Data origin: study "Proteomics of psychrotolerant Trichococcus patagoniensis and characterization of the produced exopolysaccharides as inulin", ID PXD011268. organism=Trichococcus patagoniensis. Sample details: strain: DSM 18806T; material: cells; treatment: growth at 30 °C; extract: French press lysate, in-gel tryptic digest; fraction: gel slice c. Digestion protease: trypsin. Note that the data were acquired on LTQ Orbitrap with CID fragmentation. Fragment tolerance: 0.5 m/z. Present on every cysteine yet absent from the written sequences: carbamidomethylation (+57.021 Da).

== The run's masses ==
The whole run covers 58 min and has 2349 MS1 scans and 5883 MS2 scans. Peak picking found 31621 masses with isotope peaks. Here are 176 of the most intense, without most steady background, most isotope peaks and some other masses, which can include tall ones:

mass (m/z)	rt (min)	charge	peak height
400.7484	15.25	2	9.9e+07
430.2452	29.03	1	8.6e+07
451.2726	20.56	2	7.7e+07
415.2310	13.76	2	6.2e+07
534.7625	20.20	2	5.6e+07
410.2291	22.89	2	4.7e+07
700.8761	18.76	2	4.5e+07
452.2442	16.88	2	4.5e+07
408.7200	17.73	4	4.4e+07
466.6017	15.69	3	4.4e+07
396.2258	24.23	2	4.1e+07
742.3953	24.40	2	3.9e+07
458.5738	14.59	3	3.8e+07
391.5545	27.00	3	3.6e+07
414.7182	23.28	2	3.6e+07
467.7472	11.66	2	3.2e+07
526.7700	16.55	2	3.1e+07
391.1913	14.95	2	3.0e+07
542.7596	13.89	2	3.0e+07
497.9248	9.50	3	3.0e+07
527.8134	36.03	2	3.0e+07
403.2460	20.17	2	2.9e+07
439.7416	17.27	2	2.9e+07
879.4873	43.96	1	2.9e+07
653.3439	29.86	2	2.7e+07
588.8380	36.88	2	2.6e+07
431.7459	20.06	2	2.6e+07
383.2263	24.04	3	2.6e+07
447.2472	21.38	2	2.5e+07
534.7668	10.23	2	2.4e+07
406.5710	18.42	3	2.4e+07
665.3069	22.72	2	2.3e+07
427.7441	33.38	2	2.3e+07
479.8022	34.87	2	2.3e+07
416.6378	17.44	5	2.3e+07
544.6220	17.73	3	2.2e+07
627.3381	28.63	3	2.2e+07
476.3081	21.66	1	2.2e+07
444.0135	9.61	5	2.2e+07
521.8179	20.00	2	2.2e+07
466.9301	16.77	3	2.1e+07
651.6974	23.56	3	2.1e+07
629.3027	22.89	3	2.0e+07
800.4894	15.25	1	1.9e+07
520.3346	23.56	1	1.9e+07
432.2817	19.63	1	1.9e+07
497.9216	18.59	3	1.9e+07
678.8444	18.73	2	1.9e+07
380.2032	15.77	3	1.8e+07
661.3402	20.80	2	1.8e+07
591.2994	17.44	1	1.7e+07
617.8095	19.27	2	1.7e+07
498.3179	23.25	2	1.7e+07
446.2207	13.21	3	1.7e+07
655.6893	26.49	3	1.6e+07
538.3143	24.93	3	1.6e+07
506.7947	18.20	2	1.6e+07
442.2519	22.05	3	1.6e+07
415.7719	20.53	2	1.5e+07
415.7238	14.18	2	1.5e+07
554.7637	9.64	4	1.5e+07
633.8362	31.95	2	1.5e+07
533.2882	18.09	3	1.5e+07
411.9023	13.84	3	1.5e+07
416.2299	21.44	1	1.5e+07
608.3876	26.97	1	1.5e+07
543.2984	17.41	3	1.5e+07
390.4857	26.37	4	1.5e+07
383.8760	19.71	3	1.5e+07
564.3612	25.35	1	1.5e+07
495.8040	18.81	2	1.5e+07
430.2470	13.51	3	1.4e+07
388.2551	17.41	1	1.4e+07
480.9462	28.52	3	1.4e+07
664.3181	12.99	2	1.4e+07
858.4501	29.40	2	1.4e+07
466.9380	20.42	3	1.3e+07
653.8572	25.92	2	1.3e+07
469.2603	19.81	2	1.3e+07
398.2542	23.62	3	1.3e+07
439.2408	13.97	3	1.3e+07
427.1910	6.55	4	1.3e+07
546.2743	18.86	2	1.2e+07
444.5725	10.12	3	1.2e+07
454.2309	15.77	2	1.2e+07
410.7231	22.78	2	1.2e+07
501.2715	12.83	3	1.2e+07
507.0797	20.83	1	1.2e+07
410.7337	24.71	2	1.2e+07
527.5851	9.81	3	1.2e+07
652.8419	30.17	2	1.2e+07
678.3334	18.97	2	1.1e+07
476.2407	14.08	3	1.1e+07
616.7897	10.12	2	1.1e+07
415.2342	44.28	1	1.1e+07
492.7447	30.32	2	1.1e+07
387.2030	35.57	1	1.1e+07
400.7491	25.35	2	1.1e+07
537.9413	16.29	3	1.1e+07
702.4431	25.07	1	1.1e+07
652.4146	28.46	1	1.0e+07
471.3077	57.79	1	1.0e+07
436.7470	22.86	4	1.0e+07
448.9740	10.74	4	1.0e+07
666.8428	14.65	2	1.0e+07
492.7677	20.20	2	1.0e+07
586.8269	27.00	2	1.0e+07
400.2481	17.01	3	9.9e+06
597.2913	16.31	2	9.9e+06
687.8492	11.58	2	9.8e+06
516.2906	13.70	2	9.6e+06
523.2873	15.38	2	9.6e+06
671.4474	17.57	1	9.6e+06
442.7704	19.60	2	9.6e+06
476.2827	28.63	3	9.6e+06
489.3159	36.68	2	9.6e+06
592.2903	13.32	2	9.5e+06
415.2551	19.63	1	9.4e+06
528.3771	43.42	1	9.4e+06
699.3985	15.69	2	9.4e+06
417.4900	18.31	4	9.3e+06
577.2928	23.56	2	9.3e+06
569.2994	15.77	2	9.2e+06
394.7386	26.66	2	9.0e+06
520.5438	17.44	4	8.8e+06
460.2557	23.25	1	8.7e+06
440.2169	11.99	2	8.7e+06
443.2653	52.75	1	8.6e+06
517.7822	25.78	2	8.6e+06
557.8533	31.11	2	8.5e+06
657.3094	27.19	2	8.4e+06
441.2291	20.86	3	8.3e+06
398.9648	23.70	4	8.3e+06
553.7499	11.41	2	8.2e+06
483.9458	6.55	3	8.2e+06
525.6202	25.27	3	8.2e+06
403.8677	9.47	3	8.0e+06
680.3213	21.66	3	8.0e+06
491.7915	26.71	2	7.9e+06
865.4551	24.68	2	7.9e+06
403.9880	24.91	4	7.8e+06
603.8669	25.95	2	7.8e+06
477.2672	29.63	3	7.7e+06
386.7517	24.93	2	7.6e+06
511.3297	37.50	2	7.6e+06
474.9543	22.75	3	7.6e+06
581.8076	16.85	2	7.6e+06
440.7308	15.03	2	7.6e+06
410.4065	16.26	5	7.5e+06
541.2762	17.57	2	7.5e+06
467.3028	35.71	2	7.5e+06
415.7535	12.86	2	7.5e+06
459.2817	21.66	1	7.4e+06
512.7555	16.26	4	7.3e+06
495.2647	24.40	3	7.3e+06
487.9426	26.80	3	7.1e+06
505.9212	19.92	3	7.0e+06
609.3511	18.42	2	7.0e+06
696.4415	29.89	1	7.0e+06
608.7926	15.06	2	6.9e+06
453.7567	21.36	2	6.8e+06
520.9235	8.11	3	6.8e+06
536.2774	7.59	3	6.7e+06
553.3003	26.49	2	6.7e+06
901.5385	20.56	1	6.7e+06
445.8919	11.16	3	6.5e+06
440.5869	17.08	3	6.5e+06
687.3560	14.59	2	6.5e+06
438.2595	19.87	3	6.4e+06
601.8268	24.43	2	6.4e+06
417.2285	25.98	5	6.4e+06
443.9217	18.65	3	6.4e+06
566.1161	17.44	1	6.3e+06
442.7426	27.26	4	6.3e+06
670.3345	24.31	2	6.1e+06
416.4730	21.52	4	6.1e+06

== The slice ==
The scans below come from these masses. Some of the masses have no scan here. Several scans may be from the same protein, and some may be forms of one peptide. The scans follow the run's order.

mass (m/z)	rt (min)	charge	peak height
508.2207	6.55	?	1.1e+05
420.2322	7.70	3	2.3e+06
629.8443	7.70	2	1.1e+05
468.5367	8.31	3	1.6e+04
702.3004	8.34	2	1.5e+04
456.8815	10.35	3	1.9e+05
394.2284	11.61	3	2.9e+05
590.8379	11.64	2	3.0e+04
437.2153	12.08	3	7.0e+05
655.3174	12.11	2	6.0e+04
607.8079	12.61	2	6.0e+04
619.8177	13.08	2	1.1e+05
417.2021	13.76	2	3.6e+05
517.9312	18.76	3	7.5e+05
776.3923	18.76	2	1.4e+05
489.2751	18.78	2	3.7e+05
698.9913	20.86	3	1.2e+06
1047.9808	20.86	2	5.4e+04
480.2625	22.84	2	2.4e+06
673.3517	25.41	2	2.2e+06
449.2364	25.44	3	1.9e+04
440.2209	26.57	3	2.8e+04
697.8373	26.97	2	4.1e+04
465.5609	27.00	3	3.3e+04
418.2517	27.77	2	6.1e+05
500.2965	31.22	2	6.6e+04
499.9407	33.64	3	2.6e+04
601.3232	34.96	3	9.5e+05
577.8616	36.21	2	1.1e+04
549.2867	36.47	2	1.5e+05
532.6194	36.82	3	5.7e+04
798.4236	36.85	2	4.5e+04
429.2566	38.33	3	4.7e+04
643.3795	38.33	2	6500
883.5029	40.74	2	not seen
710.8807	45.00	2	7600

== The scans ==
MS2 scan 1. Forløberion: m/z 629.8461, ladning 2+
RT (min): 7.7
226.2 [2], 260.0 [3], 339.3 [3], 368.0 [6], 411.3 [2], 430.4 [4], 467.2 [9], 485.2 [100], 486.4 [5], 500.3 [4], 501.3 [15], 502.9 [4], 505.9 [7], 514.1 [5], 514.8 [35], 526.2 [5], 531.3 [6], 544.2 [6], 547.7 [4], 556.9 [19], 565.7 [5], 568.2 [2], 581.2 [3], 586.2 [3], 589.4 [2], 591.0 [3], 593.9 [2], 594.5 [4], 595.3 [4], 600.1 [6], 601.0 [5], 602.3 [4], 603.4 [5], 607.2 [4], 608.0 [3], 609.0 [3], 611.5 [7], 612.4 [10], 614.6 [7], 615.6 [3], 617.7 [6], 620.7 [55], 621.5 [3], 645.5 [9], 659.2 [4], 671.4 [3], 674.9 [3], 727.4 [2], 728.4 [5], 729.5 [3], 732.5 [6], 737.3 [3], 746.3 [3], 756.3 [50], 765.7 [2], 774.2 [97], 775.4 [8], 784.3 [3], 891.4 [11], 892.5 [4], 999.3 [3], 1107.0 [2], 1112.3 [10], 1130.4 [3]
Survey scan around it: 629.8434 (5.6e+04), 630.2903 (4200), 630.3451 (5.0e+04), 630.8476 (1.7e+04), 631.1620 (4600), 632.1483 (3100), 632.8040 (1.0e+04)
Potential peptides: {"TEHYKDPKLK": "99%"}
Matched peaks: y2 = 260.0, y4 = 485.2, y5 = 600.1, y6 = 728.4, y7 = 891.4, y8^2+ = 514.8, b3 = 368.0, b4 = 531.3, b5 = 659.2, b6 = 774.2, b8 = 999.3, b9 = 1112.3, b9^2+ = 556.9, y4-H2O = 467.2, b6-H2O = 756.3, prec-H2O^2+ = 620.7, y4 isotope = 486.4, y6 isotope = 729.5, y7 isotope = 892.5

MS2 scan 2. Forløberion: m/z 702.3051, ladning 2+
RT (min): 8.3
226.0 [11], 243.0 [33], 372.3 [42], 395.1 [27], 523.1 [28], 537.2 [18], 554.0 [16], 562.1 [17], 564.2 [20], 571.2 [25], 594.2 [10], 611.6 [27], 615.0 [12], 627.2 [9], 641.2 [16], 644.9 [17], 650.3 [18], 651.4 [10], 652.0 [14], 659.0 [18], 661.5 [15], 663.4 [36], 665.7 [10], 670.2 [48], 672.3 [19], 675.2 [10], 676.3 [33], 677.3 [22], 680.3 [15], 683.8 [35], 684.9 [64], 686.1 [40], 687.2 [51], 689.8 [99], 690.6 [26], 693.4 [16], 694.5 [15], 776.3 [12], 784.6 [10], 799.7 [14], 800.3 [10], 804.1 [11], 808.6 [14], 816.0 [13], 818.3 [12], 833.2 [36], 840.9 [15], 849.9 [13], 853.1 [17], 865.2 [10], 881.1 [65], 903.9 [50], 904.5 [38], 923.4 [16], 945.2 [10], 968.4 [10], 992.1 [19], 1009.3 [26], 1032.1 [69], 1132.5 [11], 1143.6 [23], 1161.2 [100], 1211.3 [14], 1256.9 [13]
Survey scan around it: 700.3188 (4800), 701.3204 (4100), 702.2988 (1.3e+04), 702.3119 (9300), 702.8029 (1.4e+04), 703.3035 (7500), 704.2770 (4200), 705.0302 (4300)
Potential peptides: {"NQEQAM[Oxidation]YQTM[Oxidation]K": "99%"}
Matched peaks: y3 = 395.1, y4 = 523.1, y6 = 833.2, y7 = 903.9, y8 = 1032.1, y9 = 1161.2, b2 = 243.0, b3 = 372.3, b5 = 571.2, b7 = 881.1, b8 = 1009.3, b2-NH3 = 226.0, b5-NH3 = 554.0, prec-H2O^2+ = 693.4

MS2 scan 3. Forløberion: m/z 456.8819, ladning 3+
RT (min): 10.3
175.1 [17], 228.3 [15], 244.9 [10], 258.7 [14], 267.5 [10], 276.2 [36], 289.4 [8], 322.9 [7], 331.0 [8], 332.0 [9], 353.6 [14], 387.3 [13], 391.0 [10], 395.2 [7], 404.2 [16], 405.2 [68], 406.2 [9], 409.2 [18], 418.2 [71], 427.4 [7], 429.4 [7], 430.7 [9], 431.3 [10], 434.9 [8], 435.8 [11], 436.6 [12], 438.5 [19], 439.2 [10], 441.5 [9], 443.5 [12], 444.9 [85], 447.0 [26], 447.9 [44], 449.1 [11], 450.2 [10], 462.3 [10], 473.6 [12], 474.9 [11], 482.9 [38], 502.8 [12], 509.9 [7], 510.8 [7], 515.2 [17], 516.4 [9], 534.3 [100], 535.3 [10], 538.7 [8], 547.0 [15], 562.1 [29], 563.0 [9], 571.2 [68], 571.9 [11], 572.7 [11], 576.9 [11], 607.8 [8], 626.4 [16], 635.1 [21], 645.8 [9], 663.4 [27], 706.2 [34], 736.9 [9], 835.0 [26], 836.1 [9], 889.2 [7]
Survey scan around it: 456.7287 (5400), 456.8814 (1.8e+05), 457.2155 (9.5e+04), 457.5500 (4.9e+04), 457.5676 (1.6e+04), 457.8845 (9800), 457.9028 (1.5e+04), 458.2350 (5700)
Potential peptides: {"VKYADEEEETR": "99%"}
Matched peaks: y1 = 175.1, y2 = 276.2, y3 = 405.2, y4 = 534.3, y5 = 663.4, y9^2+ = 571.2, b2 = 228.3, b4 = 462.3, b5^2+ = 289.4, b6 = 706.2, b6^2+ = 353.6, b7^2+ = 418.2, b8^2+ = 482.9, y7-H2O = 889.2, y3 isotope = 406.2, y4 isotope = 535.3

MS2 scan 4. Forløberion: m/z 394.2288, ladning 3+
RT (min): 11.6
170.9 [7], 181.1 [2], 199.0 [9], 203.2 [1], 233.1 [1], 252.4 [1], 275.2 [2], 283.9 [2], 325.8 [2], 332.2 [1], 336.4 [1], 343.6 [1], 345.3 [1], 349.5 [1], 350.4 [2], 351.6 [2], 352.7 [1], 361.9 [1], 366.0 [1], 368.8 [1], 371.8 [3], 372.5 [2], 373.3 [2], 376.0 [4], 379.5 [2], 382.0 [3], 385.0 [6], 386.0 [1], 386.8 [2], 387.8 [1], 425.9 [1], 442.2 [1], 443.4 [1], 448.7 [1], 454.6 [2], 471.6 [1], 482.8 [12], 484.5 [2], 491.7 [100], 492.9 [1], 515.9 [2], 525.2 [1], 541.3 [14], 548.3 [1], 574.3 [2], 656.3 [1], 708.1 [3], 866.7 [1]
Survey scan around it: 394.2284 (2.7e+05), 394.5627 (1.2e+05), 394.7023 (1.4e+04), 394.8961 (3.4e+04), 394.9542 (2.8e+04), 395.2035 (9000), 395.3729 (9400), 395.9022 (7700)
Potential peptides: {"VVVNIHEDKK": "99%"}
Matched peaks: y2 = 275.2, y8^2+ = 491.7, y9^2+ = 541.3, b2 = 199.0, y8-H2O^2+ = 482.8

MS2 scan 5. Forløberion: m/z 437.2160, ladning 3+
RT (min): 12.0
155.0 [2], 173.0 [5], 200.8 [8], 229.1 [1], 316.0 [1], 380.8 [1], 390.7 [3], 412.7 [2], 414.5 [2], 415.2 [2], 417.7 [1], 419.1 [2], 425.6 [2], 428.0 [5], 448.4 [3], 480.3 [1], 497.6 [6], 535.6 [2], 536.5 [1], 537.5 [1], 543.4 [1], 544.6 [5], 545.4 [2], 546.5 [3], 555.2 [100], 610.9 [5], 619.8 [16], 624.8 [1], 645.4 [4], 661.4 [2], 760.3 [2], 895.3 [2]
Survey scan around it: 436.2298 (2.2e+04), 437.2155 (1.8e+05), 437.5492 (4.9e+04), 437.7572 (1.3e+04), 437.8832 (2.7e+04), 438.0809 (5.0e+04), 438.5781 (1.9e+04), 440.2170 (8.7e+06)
Potential peptides: {"AEDVDNEVYKK": "99%"}
Matched peaks: y6^2+ = 390.7, y7^2+ = 448.4, y8^2+ = 497.6, y9^2+ = 555.2, y10^2+ = 619.8, b2 = 200.8, y10-H2O^2+ = 610.9, a2 = 173.0

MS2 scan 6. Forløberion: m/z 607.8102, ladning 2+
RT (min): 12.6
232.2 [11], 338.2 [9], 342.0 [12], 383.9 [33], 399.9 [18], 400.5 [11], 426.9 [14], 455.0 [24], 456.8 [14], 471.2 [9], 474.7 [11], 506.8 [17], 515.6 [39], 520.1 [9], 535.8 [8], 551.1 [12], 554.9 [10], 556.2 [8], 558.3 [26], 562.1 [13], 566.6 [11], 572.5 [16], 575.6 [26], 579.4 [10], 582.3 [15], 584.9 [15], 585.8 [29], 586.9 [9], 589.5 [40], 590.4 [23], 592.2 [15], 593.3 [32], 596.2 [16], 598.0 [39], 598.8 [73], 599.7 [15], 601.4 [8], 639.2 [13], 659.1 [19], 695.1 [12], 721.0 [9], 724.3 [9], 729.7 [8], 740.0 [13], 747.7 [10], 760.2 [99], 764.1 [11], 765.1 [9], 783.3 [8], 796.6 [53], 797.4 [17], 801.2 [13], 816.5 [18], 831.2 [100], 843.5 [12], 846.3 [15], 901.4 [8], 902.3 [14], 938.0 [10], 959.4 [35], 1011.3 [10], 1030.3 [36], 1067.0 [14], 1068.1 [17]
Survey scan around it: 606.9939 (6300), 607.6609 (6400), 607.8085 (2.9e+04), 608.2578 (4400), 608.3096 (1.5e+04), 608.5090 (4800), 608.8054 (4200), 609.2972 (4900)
Potential peptides: {"IAAGAATTTYM[Oxidation]K": "99%"}
Matched peaks: y5 = 659.1, y6 = 760.2, y7 = 831.2, y8 = 902.3, y9 = 959.4, y10 = 1030.3, y10^2+ = 515.6, y11^2+ = 551.1, b5 = 383.9, b6 = 455.0, b7 = 556.2, b11 = 1068.1, b8-H2O = 639.2, prec-H2O^2+ = 598.8

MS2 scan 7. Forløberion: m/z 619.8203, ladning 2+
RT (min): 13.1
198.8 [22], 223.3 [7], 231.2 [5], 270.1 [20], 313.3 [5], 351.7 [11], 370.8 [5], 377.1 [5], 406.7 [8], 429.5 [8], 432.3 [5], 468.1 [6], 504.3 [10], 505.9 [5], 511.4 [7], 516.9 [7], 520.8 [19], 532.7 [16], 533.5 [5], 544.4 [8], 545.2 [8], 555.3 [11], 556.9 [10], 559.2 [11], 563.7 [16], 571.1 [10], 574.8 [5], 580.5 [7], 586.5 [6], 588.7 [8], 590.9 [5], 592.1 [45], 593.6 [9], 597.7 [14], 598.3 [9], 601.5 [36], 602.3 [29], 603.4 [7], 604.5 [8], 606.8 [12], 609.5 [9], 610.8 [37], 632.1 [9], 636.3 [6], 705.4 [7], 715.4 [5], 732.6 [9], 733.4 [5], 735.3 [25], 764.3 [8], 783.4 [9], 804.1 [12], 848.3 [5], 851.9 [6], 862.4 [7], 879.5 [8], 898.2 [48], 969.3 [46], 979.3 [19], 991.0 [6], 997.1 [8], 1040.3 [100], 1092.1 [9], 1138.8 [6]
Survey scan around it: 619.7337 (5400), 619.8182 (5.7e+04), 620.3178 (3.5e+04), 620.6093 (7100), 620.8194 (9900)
Potential peptides: {"VVAAYQTEETK": "99%"}
Matched peaks: y3 = 377.1, y6 = 735.3, y7 = 898.2, y8 = 969.3, y9 = 1040.3, y9^2+ = 520.8, b2 = 198.8, b3 = 270.1, b5 = 504.3, b6 = 632.1, b8 = 862.4, b7-H2O = 715.4, a4 = 313.3, prec-H2O^2+ = 610.8

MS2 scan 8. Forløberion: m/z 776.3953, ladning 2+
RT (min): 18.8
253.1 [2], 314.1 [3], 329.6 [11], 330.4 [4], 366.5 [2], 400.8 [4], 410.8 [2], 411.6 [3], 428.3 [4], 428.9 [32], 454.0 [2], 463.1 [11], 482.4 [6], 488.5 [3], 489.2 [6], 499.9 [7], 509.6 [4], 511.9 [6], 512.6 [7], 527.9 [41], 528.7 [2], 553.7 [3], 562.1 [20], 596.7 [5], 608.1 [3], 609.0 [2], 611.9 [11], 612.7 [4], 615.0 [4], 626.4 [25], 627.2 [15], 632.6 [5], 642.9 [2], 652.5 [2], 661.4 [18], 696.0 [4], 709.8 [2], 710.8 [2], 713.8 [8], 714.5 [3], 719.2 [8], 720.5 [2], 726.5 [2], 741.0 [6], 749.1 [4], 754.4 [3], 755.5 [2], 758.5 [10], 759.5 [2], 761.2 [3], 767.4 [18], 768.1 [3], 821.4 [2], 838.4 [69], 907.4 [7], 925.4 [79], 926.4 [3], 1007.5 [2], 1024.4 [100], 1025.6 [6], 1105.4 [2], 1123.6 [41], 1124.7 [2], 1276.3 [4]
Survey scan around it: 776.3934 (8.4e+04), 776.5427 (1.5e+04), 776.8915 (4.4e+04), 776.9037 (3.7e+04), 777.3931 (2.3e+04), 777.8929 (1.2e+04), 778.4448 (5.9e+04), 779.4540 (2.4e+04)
Potential peptides: {"DDVVVVSPDHGGVTR": "99%"}
Matched peaks: y5 = 489.2, y6 = 626.4, y8 = 838.4, y9 = 925.4, y9^2+ = 463.1, y10 = 1024.4, y11 = 1123.6, y11^2+ = 562.1, y12^2+ = 611.9, y13^2+ = 661.4, y14^2+ = 719.2, b4 = 428.9, b5 = 527.9, b13 = 1276.3, y6-H2O = 608.1, y8-NH3 = 821.4, y9-H2O = 907.4, y10-NH3 = 1007.5, y11-H2O = 1105.4, prec-H2O^2+ = 767.4, b5 isotope = 528.7, y11 isotope = 1124.7

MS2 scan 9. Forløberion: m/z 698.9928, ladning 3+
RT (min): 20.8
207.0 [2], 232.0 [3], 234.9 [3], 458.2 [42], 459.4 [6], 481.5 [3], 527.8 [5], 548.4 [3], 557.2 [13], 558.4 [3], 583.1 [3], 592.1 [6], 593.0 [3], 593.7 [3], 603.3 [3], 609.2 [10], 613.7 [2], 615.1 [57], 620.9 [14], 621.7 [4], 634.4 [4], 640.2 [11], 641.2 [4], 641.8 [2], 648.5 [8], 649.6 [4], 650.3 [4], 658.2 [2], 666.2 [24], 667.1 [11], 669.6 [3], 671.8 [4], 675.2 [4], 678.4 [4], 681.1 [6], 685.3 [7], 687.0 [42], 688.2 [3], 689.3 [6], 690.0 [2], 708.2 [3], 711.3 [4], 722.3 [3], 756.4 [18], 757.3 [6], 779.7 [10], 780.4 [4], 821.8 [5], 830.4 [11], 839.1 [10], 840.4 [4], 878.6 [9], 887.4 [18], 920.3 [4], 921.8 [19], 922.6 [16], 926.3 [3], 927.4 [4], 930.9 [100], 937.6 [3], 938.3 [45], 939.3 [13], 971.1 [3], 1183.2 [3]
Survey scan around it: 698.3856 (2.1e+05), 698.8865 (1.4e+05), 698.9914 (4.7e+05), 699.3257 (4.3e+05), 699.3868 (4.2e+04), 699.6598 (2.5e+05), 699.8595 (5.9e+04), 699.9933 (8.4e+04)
Potential peptides: {"AYSNTDM[Oxidation]AEAIGQSVGHTAR": "99%"}
Matched peaks: y14^2+ = 722.3, y15^2+ = 779.7, y16^2+ = 830.4, y17^2+ = 887.4, y18^2+ = 930.9, b12^2+ = 620.9, y17-H2O^2+ = 878.6, a2 = 207.0, y6 or y13-H2O^2+ = 640.2

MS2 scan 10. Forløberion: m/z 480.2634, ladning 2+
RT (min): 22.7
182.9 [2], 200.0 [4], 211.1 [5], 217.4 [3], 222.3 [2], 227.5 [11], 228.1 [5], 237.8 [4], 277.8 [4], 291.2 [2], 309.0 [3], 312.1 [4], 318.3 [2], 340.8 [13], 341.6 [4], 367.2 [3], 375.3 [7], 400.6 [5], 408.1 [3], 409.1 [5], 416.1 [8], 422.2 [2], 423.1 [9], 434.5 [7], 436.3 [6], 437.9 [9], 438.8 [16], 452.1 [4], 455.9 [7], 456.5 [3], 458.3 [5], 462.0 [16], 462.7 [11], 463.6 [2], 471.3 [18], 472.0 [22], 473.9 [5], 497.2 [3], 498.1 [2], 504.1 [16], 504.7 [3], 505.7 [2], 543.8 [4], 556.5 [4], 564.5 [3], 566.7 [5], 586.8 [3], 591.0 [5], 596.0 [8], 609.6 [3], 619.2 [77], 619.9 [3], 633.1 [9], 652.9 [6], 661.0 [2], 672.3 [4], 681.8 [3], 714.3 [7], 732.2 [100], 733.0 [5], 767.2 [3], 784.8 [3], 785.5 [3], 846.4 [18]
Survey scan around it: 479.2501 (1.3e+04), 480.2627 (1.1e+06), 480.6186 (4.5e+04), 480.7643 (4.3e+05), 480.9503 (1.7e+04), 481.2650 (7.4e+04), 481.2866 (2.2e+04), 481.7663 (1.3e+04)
Potential peptides: {"INIDESIR": "99%"}
Matched peaks: y4 = 504.1, y5 = 619.2, y6 = 732.2, y7 = 846.4, b3 = 340.8, y6-H2O = 714.3, b2-NH3 = 211.1, b4-H2O = 437.9, b7-H2O = 767.2, a2 = 200.0, prec-H2O^2+ = 471.3, prec-NH3^2+ = 472.0

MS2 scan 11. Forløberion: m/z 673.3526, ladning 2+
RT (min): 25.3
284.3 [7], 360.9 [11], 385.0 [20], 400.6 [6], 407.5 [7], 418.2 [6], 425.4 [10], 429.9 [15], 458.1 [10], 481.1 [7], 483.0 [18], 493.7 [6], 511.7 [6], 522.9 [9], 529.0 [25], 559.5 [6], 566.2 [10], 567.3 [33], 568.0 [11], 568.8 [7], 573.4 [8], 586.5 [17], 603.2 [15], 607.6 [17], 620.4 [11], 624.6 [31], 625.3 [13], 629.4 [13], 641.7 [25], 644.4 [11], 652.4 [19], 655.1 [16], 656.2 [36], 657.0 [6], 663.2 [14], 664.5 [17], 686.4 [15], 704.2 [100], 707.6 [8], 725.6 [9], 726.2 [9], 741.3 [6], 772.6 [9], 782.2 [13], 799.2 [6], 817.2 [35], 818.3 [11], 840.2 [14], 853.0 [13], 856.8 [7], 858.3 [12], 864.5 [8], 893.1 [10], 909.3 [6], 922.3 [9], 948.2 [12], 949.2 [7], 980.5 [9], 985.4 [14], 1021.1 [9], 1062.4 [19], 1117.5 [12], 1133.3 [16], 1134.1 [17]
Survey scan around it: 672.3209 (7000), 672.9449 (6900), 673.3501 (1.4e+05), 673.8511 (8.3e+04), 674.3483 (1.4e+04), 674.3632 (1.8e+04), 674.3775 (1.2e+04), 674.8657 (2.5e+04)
Potential peptides: {"LVANMITNAGADR": "99%"}
Matched peaks: y3 = 360.9, y4 = 418.2, y6 = 603.2, y7 = 704.2, y8 = 817.2, y9 = 948.2, y10 = 1062.4, y11 = 1133.3, y11^2+ = 567.3, b5 = 529.0, b10 = 985.4, y8-H2O = 799.2, b6-NH3 = 625.3, b7-NH3 = 726.2, b8-NH3 = 840.2, prec-H2O^2+ = 664.5, y8 isotope = 818.3, y9 isotope = 949.2

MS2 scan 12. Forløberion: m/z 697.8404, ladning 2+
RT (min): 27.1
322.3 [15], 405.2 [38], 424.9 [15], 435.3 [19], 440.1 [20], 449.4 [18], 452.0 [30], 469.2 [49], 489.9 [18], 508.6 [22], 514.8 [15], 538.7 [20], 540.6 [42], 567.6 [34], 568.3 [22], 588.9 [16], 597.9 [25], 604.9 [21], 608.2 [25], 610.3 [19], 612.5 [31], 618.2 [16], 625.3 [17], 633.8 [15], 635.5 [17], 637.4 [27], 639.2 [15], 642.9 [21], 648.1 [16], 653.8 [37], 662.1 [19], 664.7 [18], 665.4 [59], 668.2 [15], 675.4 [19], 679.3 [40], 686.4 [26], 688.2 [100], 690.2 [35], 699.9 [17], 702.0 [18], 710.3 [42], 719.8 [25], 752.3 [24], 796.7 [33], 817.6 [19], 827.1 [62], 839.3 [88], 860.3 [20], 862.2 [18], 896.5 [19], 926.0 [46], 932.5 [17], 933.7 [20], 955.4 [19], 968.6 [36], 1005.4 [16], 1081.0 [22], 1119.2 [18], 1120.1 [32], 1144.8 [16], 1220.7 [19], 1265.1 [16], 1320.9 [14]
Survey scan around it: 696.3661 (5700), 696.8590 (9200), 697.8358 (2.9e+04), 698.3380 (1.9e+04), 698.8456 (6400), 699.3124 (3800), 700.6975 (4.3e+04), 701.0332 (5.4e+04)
Potential peptides: {"EALLEEAAVM[Oxidation]M[Oxidation]R": "99%"}
Matched peaks: y2 = 322.3, y3 = 469.2, y4 = 568.3, y5 = 639.2, y6 = 710.3, y7 = 839.3, y8 = 968.6, y10^2+ = 597.9, b8 = 827.1, b11 = 1220.7

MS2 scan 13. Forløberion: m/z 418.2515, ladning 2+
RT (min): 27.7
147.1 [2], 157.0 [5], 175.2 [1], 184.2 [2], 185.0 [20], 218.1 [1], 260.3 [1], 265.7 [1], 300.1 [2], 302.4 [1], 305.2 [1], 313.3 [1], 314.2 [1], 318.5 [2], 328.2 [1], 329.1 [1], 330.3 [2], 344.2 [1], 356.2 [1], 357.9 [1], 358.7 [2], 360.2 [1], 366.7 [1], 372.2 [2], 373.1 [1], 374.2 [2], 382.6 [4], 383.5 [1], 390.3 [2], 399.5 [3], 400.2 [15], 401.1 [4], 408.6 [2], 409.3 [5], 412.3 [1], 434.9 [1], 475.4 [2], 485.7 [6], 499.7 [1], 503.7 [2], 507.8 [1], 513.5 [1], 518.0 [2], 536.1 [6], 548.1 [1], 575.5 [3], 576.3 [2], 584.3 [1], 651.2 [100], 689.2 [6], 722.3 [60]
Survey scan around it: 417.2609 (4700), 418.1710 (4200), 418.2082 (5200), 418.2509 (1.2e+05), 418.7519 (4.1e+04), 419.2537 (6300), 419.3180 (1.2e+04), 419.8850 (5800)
Potential peptides: {"IADYLLK": "99%"}
Matched peaks: y4 = 536.1, y5 = 651.2, y6 = 722.3, b2 = 185.0, b5 = 576.3, b6 = 689.2, a2 = 157.0, prec-H2O^2+ = 409.3

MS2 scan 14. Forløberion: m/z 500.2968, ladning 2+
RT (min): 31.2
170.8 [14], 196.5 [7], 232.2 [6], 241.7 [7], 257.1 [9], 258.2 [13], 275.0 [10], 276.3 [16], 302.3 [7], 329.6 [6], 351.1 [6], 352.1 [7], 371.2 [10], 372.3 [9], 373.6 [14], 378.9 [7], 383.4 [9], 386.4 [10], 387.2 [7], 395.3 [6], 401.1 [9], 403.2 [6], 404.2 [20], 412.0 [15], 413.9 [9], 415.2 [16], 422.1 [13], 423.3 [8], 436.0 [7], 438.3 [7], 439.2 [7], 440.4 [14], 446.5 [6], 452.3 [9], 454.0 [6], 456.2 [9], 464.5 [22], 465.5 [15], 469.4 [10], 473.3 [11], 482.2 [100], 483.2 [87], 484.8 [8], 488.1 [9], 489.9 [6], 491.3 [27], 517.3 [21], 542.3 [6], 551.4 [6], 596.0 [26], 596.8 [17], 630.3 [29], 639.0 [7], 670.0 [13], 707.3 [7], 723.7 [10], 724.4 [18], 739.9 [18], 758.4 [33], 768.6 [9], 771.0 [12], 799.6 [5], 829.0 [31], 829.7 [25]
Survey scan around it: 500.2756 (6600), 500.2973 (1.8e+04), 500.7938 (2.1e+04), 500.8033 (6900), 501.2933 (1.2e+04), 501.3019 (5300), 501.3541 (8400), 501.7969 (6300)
Potential peptides: {"GLAQLIQEK": "99%"}
Matched peaks: y2 = 276.3, y3 = 404.2, y4 = 517.3, y5 = 630.3, y6 = 758.4, y7^2+ = 415.2, b7 = 724.4, y2-H2O = 258.2, b4-H2O = 352.1, b7-NH3 = 707.3, prec-H2O^2+ = 491.3

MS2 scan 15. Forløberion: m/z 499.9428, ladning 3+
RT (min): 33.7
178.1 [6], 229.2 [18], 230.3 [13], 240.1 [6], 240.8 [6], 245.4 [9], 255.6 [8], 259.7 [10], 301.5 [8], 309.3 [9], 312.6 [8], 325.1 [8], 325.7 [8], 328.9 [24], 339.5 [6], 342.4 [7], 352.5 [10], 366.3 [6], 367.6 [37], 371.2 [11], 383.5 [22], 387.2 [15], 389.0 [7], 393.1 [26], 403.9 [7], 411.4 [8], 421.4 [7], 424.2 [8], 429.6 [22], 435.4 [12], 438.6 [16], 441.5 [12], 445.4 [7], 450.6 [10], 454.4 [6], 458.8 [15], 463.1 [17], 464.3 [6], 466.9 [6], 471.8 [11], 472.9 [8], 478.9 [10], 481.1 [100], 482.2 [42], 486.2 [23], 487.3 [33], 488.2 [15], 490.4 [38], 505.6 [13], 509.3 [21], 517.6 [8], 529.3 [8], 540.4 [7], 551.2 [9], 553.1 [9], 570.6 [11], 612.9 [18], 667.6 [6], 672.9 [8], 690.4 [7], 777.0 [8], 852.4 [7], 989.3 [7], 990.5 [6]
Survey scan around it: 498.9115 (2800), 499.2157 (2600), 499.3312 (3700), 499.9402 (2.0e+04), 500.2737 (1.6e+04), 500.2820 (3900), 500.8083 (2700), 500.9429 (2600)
Potential peptides: unknown

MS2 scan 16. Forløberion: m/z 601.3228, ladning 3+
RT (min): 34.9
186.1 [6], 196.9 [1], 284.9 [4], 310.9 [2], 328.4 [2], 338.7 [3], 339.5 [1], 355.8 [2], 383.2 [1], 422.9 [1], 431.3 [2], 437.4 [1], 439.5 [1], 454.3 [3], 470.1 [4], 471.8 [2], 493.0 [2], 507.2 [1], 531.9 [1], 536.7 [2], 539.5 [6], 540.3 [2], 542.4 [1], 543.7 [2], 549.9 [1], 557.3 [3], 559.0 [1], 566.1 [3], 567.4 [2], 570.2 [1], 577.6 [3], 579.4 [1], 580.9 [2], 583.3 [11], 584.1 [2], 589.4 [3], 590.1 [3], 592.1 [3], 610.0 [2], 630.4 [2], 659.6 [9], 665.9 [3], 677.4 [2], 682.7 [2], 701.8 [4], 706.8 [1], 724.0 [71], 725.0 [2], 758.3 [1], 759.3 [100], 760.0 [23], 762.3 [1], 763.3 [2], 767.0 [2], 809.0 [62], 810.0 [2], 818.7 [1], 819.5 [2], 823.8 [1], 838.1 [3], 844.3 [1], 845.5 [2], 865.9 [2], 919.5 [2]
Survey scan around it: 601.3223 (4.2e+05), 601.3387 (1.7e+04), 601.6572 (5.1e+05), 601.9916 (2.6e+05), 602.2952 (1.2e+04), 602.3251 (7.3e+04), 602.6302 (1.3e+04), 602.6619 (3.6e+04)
Potential peptides: {"ANVAEVM[Oxidation]NIIGNVEGKK": "99%"}
Matched peaks: y11^2+ = 610.0, y12^2+ = 659.6, y13^2+ = 724.0, y14^2+ = 759.3, y15^2+ = 809.0, y16^2+ = 865.9, b2 = 186.1, b8 = 845.5

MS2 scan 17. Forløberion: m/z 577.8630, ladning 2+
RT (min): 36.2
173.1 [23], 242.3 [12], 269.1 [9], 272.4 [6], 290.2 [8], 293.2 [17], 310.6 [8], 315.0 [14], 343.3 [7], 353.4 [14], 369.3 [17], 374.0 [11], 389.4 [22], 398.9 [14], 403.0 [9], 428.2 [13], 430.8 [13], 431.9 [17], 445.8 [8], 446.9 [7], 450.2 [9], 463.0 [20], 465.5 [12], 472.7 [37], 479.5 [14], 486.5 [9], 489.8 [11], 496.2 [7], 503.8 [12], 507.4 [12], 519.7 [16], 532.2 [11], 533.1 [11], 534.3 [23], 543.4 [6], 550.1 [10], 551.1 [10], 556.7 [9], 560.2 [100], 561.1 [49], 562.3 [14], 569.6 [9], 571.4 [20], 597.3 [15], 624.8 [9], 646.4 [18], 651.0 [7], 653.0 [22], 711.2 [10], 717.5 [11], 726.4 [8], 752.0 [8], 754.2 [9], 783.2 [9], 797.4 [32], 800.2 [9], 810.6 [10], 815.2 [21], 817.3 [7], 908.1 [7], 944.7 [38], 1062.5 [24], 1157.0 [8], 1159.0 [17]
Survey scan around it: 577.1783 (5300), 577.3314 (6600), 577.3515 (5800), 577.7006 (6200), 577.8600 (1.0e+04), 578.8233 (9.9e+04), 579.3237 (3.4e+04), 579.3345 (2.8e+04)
Potential peptides: no confident match

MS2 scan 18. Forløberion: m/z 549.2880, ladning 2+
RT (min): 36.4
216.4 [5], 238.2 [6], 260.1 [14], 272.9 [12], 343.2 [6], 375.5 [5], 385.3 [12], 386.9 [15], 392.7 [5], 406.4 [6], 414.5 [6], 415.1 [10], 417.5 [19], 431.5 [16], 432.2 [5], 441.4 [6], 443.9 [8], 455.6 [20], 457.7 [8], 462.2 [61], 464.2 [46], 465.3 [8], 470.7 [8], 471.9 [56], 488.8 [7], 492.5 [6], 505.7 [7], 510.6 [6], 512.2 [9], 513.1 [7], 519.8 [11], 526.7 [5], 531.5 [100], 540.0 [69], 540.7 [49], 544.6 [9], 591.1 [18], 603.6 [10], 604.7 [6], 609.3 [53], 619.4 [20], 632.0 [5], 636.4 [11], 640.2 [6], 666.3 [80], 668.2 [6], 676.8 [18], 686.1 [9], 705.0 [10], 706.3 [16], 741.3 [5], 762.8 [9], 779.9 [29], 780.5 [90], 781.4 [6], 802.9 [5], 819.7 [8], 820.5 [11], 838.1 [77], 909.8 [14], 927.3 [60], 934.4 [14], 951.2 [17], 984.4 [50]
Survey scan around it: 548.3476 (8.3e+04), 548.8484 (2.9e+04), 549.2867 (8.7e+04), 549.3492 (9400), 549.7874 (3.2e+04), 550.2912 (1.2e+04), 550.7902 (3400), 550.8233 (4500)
Potential peptides: {"LGFNGFSDLK": "99%"}
Matched peaks: y2 = 260.1, y4 = 462.2, y5 = 609.3, y6 = 666.3, y7 = 780.5, y8 = 927.3, y8^2+ = 464.2, y9 = 984.4, b4 = 432.2, b6 = 636.4, b8 = 838.1, b9 = 951.2, b4-NH3 = 415.1, b7-NH3 = 706.3, b9-NH3 = 934.4, prec-H2O^2+ = 540.0, y7 isotope = 781.4

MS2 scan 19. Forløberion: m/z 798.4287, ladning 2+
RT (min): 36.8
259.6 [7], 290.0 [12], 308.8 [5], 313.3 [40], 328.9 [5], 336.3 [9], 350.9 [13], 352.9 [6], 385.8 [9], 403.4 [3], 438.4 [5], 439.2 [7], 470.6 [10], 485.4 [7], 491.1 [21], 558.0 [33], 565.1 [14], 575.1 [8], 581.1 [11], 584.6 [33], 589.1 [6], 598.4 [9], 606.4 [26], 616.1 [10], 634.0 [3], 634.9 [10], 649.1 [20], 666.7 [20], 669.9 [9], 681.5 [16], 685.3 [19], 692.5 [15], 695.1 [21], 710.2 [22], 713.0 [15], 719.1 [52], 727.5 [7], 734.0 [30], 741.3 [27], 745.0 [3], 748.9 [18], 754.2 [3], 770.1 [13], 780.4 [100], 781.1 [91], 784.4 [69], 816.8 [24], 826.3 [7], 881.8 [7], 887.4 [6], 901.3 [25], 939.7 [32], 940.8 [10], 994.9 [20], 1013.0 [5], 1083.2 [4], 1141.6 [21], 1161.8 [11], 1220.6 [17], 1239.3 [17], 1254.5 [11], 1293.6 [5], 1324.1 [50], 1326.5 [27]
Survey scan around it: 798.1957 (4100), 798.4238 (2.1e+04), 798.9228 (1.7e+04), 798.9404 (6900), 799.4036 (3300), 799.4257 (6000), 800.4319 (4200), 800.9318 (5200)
Potential peptides: {"NLNIEELDAAQLPR": "90%"}
Matched peaks: y10 = 1141.6, b4-NH3 = 438.4, y5 or b5 = 584.6, y12^2+ or a6 = 685.3

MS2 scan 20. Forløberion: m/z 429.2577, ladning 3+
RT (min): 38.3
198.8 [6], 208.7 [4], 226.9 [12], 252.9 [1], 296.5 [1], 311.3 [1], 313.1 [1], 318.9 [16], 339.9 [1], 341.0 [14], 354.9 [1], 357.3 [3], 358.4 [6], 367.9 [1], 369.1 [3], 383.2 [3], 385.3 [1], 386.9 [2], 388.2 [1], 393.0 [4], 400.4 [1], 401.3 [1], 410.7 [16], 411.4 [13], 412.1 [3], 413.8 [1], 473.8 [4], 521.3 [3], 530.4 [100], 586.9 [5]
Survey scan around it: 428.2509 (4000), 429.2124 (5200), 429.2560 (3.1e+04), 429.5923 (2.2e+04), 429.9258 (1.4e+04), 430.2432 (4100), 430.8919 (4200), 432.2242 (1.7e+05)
Potential peptides: {"LILSVDHLTFK": "90%"}
Matched peaks: y8^2+ = 473.8, y9^2+ = 530.4, y10^2+ = 586.9, b2 = 226.9, y9-H2O^2+ = 521.3

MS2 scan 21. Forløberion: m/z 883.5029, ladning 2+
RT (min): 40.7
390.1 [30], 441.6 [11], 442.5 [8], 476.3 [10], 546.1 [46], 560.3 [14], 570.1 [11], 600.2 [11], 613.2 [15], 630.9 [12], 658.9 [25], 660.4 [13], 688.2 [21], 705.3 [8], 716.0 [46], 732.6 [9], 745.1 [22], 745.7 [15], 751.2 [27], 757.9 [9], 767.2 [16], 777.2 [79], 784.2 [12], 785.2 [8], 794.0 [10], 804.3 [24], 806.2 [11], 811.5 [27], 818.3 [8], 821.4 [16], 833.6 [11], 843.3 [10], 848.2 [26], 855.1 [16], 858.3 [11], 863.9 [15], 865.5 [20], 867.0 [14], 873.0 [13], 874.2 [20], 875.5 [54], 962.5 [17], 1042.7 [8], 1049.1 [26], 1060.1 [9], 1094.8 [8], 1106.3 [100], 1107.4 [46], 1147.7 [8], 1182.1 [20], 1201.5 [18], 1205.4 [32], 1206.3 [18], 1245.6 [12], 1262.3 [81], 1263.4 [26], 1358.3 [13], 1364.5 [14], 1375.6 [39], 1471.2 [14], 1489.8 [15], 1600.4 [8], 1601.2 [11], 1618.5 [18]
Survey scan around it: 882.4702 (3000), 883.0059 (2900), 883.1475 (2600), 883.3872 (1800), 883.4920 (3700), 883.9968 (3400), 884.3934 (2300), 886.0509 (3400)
Potential peptides: {"IYIIGVGSSGLSAASLEK at M+1": "99%"}
Matched peaks: y7 = 705.3, y8 = 818.3, y9 = 875.5, y10 = 962.5, y11 = 1049.1, y12 = 1106.3, y13 = 1205.4, y14 = 1262.3, y15 = 1375.6, b3 = 390.1, b5 = 560.3, b7 = 716.0, b17 = 1618.5, y6-H2O = 600.2, y9-NH3 = 858.3, y12 isotope = 1107.4, y13 isotope = 1206.3, y14 isotope = 1263.4

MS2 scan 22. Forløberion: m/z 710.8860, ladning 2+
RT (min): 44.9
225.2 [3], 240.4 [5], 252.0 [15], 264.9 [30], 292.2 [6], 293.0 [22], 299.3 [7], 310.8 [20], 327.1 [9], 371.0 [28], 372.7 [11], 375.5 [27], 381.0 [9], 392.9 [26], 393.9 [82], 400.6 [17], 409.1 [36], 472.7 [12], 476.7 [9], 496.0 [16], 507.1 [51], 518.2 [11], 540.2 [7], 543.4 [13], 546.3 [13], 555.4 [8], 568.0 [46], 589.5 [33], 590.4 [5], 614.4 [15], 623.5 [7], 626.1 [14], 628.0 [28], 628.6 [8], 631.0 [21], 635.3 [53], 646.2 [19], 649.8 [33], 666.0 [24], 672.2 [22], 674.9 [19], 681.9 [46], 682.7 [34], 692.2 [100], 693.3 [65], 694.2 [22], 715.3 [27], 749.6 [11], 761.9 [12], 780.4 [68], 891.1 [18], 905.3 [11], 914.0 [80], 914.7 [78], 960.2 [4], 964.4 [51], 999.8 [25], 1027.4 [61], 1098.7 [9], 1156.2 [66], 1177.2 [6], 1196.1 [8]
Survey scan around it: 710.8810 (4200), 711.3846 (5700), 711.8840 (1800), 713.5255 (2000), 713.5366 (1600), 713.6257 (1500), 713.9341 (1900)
Potential peptides: {"TYELPELVESLK": "90%"}
Matched peaks: y7^2+ = 409.1, y8 = 914.7, y9 = 1027.4, y10 = 1156.2, b2 = 264.9, b3 = 393.9, b4 = 507.1, b6-H2O = 715.3

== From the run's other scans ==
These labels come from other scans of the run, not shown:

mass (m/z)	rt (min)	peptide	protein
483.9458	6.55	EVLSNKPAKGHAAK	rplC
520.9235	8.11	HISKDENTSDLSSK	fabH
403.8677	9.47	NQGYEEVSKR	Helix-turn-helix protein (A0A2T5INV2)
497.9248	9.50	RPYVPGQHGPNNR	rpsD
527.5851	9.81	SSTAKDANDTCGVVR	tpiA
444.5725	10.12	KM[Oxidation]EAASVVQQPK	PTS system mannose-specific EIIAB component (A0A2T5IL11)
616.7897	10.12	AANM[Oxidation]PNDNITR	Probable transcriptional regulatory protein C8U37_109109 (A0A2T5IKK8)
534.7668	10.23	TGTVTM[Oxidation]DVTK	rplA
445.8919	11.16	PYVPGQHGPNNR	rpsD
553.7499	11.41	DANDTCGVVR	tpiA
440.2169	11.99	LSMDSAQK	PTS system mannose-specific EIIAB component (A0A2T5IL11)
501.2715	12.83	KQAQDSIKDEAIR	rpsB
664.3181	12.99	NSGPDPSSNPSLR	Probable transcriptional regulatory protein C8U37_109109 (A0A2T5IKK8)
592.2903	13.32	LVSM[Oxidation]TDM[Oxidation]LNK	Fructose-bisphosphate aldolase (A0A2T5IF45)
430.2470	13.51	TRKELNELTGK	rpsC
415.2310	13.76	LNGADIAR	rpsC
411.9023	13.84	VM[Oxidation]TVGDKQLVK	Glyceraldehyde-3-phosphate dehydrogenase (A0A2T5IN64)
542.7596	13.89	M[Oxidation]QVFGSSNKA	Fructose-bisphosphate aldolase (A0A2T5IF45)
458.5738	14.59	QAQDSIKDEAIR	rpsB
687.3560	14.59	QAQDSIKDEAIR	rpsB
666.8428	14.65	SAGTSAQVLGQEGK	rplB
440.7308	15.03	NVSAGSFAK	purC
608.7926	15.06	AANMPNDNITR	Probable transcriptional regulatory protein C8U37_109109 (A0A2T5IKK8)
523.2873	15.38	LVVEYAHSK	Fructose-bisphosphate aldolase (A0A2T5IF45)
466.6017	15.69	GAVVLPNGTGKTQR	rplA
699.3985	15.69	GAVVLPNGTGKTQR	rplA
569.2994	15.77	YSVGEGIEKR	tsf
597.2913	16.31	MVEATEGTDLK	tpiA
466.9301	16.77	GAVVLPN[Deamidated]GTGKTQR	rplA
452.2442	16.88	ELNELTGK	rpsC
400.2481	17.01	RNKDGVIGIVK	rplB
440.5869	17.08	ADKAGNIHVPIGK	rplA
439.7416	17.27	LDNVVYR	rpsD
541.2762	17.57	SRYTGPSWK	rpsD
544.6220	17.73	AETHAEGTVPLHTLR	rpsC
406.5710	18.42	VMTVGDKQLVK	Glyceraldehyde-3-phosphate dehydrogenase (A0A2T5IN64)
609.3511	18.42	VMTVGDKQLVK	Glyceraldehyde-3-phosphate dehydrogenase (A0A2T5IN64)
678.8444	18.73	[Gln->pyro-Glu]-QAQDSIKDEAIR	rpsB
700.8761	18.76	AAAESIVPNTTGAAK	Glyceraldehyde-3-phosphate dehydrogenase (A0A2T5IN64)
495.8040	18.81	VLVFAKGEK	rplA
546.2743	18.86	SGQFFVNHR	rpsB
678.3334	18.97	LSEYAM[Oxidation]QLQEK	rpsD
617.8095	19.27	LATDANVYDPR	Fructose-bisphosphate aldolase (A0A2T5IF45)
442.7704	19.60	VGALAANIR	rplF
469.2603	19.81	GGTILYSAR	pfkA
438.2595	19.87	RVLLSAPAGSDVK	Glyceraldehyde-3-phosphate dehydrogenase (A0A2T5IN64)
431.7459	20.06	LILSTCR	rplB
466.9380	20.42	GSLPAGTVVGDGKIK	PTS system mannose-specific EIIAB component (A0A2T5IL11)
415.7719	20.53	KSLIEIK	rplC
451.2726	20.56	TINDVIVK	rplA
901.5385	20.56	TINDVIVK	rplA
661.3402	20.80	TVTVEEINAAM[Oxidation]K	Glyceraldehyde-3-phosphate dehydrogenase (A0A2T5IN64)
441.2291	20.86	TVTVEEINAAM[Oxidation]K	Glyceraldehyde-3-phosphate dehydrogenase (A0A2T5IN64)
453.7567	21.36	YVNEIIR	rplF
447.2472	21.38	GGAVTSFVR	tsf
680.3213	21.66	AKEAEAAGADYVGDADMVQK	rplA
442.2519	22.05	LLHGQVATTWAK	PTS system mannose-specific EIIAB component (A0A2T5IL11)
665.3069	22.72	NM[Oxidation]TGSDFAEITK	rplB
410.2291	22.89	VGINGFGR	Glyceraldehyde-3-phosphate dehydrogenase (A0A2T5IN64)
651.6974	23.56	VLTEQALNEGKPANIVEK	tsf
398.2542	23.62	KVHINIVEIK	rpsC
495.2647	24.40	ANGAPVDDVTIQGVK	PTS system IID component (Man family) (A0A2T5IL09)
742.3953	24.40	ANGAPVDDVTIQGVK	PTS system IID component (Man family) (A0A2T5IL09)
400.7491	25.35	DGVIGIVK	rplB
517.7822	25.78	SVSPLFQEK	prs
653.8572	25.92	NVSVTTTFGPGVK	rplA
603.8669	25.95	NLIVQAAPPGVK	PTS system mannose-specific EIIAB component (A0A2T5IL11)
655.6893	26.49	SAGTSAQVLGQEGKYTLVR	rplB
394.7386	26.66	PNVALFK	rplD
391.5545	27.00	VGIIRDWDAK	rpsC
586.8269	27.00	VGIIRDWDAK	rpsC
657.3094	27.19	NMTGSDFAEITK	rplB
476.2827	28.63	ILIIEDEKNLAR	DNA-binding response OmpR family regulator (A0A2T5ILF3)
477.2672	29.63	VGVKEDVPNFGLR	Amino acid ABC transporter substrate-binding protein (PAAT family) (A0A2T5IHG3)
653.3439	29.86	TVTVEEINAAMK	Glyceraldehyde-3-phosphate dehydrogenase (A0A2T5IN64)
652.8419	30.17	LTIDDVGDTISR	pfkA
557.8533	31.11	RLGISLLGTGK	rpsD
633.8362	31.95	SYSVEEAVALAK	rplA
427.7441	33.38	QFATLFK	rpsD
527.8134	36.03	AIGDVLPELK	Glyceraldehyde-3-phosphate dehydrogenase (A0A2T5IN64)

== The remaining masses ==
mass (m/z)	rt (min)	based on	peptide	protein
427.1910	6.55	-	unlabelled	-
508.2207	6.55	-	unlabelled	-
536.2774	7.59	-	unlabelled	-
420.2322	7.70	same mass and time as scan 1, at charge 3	TEHYKDPKLK	prs
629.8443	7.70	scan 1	TEHYKDPKLK	prs
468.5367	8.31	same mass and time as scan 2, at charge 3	NQEQAM[Oxidation]YQTM[Oxidation]K	RpiR family transcriptional regulator (A0A2T5IJV9)
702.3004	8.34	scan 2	NQEQAM[Oxidation]YQTM[Oxidation]K	RpiR family transcriptional regulator (A0A2T5IJV9)
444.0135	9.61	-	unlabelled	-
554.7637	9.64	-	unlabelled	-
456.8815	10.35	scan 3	VKYADEEEETR	nadK
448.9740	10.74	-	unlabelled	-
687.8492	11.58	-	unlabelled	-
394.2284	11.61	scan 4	VVVNIHEDKK	Acetoin utilization protein AcuB (A0A2T5IMC1)
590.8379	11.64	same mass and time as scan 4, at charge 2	VVVNIHEDKK	Acetoin utilization protein AcuB (A0A2T5IMC1)
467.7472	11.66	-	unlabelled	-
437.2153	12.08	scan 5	AEDVDNEVYKK	Lipoprotein (A0A2T5IF33)
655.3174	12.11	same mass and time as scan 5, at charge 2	AEDVDNEVYKK	Lipoprotein (A0A2T5IF33)
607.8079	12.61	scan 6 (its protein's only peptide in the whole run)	IAAGAATTTYM[Oxidation]K	Amino acid ABC transporter substrate-binding protein (PAAT family) (A0A2T5IJX4) (rests on one peptide)
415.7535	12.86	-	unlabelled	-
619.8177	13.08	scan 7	VVAAYQTEETK	Lipoprotein (A0A2T5IF33)
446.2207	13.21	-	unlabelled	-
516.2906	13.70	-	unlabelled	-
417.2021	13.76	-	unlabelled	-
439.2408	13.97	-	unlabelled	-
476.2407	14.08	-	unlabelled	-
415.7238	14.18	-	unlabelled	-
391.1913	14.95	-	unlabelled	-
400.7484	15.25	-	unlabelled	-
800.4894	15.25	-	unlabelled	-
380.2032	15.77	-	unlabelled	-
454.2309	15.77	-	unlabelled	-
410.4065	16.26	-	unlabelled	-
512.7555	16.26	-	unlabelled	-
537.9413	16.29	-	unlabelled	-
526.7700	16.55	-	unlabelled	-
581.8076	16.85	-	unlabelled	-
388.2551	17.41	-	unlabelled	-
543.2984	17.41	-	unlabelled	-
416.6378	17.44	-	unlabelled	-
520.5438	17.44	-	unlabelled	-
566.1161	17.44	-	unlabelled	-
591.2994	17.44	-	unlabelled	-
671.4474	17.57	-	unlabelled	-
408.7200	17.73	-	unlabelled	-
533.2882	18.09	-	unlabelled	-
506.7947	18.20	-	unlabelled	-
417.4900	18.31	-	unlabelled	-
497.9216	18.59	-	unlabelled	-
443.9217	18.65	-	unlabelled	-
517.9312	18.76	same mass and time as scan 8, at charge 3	DDVVVVSPDHGGVTR	prs
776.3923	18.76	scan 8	DDVVVVSPDHGGVTR	prs
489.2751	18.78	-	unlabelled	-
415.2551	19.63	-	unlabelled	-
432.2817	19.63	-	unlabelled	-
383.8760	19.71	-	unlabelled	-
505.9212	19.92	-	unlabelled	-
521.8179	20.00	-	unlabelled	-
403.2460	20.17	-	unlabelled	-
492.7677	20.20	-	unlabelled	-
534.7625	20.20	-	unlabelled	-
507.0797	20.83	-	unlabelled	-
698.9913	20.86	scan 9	AYSNTDM[Oxidation]AEAIGQSVGHTAR	Pyruvate kinase (A0A2T5ILI6)
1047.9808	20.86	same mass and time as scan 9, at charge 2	AYSNTDM[Oxidation]AEAIGQSVGHTAR	Pyruvate kinase (A0A2T5ILI6)
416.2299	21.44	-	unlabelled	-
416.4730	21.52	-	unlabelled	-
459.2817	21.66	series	likely a PEG-type polymer or detergent, in a series 44.026 Da apart in neutral mass	-
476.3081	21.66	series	likely a PEG-type polymer or detergent, in a series 44.026 Da apart in neutral mass	-
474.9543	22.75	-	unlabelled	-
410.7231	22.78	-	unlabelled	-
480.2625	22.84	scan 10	INIDESIR	prs
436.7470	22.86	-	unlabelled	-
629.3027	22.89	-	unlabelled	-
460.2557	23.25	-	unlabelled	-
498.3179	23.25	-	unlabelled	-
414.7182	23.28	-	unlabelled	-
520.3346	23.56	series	likely a PEG-type polymer or detergent, in a series 44.026 Da apart in neutral mass	-
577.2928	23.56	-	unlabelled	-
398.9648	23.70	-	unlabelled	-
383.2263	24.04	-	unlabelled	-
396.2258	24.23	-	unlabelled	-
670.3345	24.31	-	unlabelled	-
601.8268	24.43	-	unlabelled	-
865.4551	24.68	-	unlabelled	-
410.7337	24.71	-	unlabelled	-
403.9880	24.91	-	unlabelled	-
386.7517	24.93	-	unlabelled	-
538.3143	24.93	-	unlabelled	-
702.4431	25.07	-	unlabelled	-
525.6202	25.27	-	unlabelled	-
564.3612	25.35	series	likely a PEG-type polymer or detergent, in a series 44.026 Da apart in neutral mass	-
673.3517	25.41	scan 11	LVANMITNAGADR	prs
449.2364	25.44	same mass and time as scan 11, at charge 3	LVANMITNAGADR	prs
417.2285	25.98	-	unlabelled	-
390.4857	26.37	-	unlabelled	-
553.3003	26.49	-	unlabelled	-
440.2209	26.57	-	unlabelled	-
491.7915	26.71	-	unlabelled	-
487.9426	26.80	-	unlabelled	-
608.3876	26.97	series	likely a PEG-type polymer or detergent, in a series 44.026 Da apart in neutral mass	-
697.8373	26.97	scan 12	EALLEEAAVM[Oxidation]M[Oxidation]R	Acetoin utilization protein AcuB (A0A2T5IMC1)
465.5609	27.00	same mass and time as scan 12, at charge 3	EALLEEAAVM[Oxidation]M[Oxidation]R	Acetoin utilization protein AcuB (A0A2T5IMC1)
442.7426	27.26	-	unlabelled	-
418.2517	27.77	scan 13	IADYLLK	RpiR family transcriptional regulator (A0A2T5IJV9)
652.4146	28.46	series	likely a PEG-type polymer or detergent, in a series 44.026 Da apart in neutral mass	-
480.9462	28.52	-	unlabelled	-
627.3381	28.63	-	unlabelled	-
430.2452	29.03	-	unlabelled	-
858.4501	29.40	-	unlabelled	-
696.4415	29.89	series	likely a PEG-type polymer or detergent, in a series 44.026 Da apart in neutral mass	-
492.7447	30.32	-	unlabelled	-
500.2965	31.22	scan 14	GLAQLIQEK	RpiR family transcriptional regulator (A0A2T5IJV9)
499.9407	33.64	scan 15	unlabelled	-
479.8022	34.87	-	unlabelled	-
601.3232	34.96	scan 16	ANVAEVM[Oxidation]NIIGNVEGKK	prs
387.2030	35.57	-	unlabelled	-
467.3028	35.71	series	likely a PEG-type polymer or detergent, in a series 44.026 Da apart in neutral mass	-
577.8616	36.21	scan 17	unlabelled	-
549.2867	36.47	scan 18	LGFNGFSDLK	RpiR family transcriptional regulator (A0A2T5IJV9)
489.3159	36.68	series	likely a PEG-type polymer or detergent, in a series 44.026 Da apart in neutral mass	-
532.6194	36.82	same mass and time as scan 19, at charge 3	NLNIEELDAAQLPR	Lipoprotein (A0A2T5IF33)
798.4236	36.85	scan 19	NLNIEELDAAQLPR	Lipoprotein (A0A2T5IF33)
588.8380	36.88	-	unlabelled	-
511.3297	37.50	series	likely a PEG-type polymer or detergent, in a series 44.026 Da apart in neutral mass	-
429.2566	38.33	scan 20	LILSVDHLTFK	nadK
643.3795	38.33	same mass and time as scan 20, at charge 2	LILSVDHLTFK	nadK
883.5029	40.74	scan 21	IYIIGVGSSGLSAASLEK at M+1	RpiR family transcriptional regulator (A0A2T5IJV9)
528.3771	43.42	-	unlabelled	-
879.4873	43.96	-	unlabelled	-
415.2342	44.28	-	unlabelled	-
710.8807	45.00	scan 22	TYELPELVESLK	nadK
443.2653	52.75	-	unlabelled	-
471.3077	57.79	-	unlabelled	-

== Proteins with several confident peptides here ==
- Scans 1, 8, 10, 11 and 16: 5 peptides of Ribose-phosphate pyrophosphokinase (prs, A0A2T5IPA8). These scans cover residues 2-11, 48-55, 117-129, 169-183 and 205-221 of its 326 residues.
- Scans 2, 13, 14, 18 and 21: 5 peptides of RpiR family transcriptional regulator (C8U37_11022, A0A2T5IJV9). These scans cover residues 2-10, 21-38, 58-67 and 124-141 of its 272 residues.
- Scans 3, 20 and 22: 3 peptides of NAD kinase (nadK, A0A2T5IR05). These scans cover residues 80-91, 107-117 and 217-227 of its 276 residues.
- Scans 4 and 12: 2 peptides of Acetoin utilization protein AcuB (C8U37_106104, A0A2T5IMC1). These scans cover residues 91-102 and 144-153 of its 217 residues.
- Scans 5, 7 and 19: 3 peptides of Lipoprotein (C8U37_11718, A0A2T5IF33). These scans cover residues 188-201 and 250-271 of its 287 residues.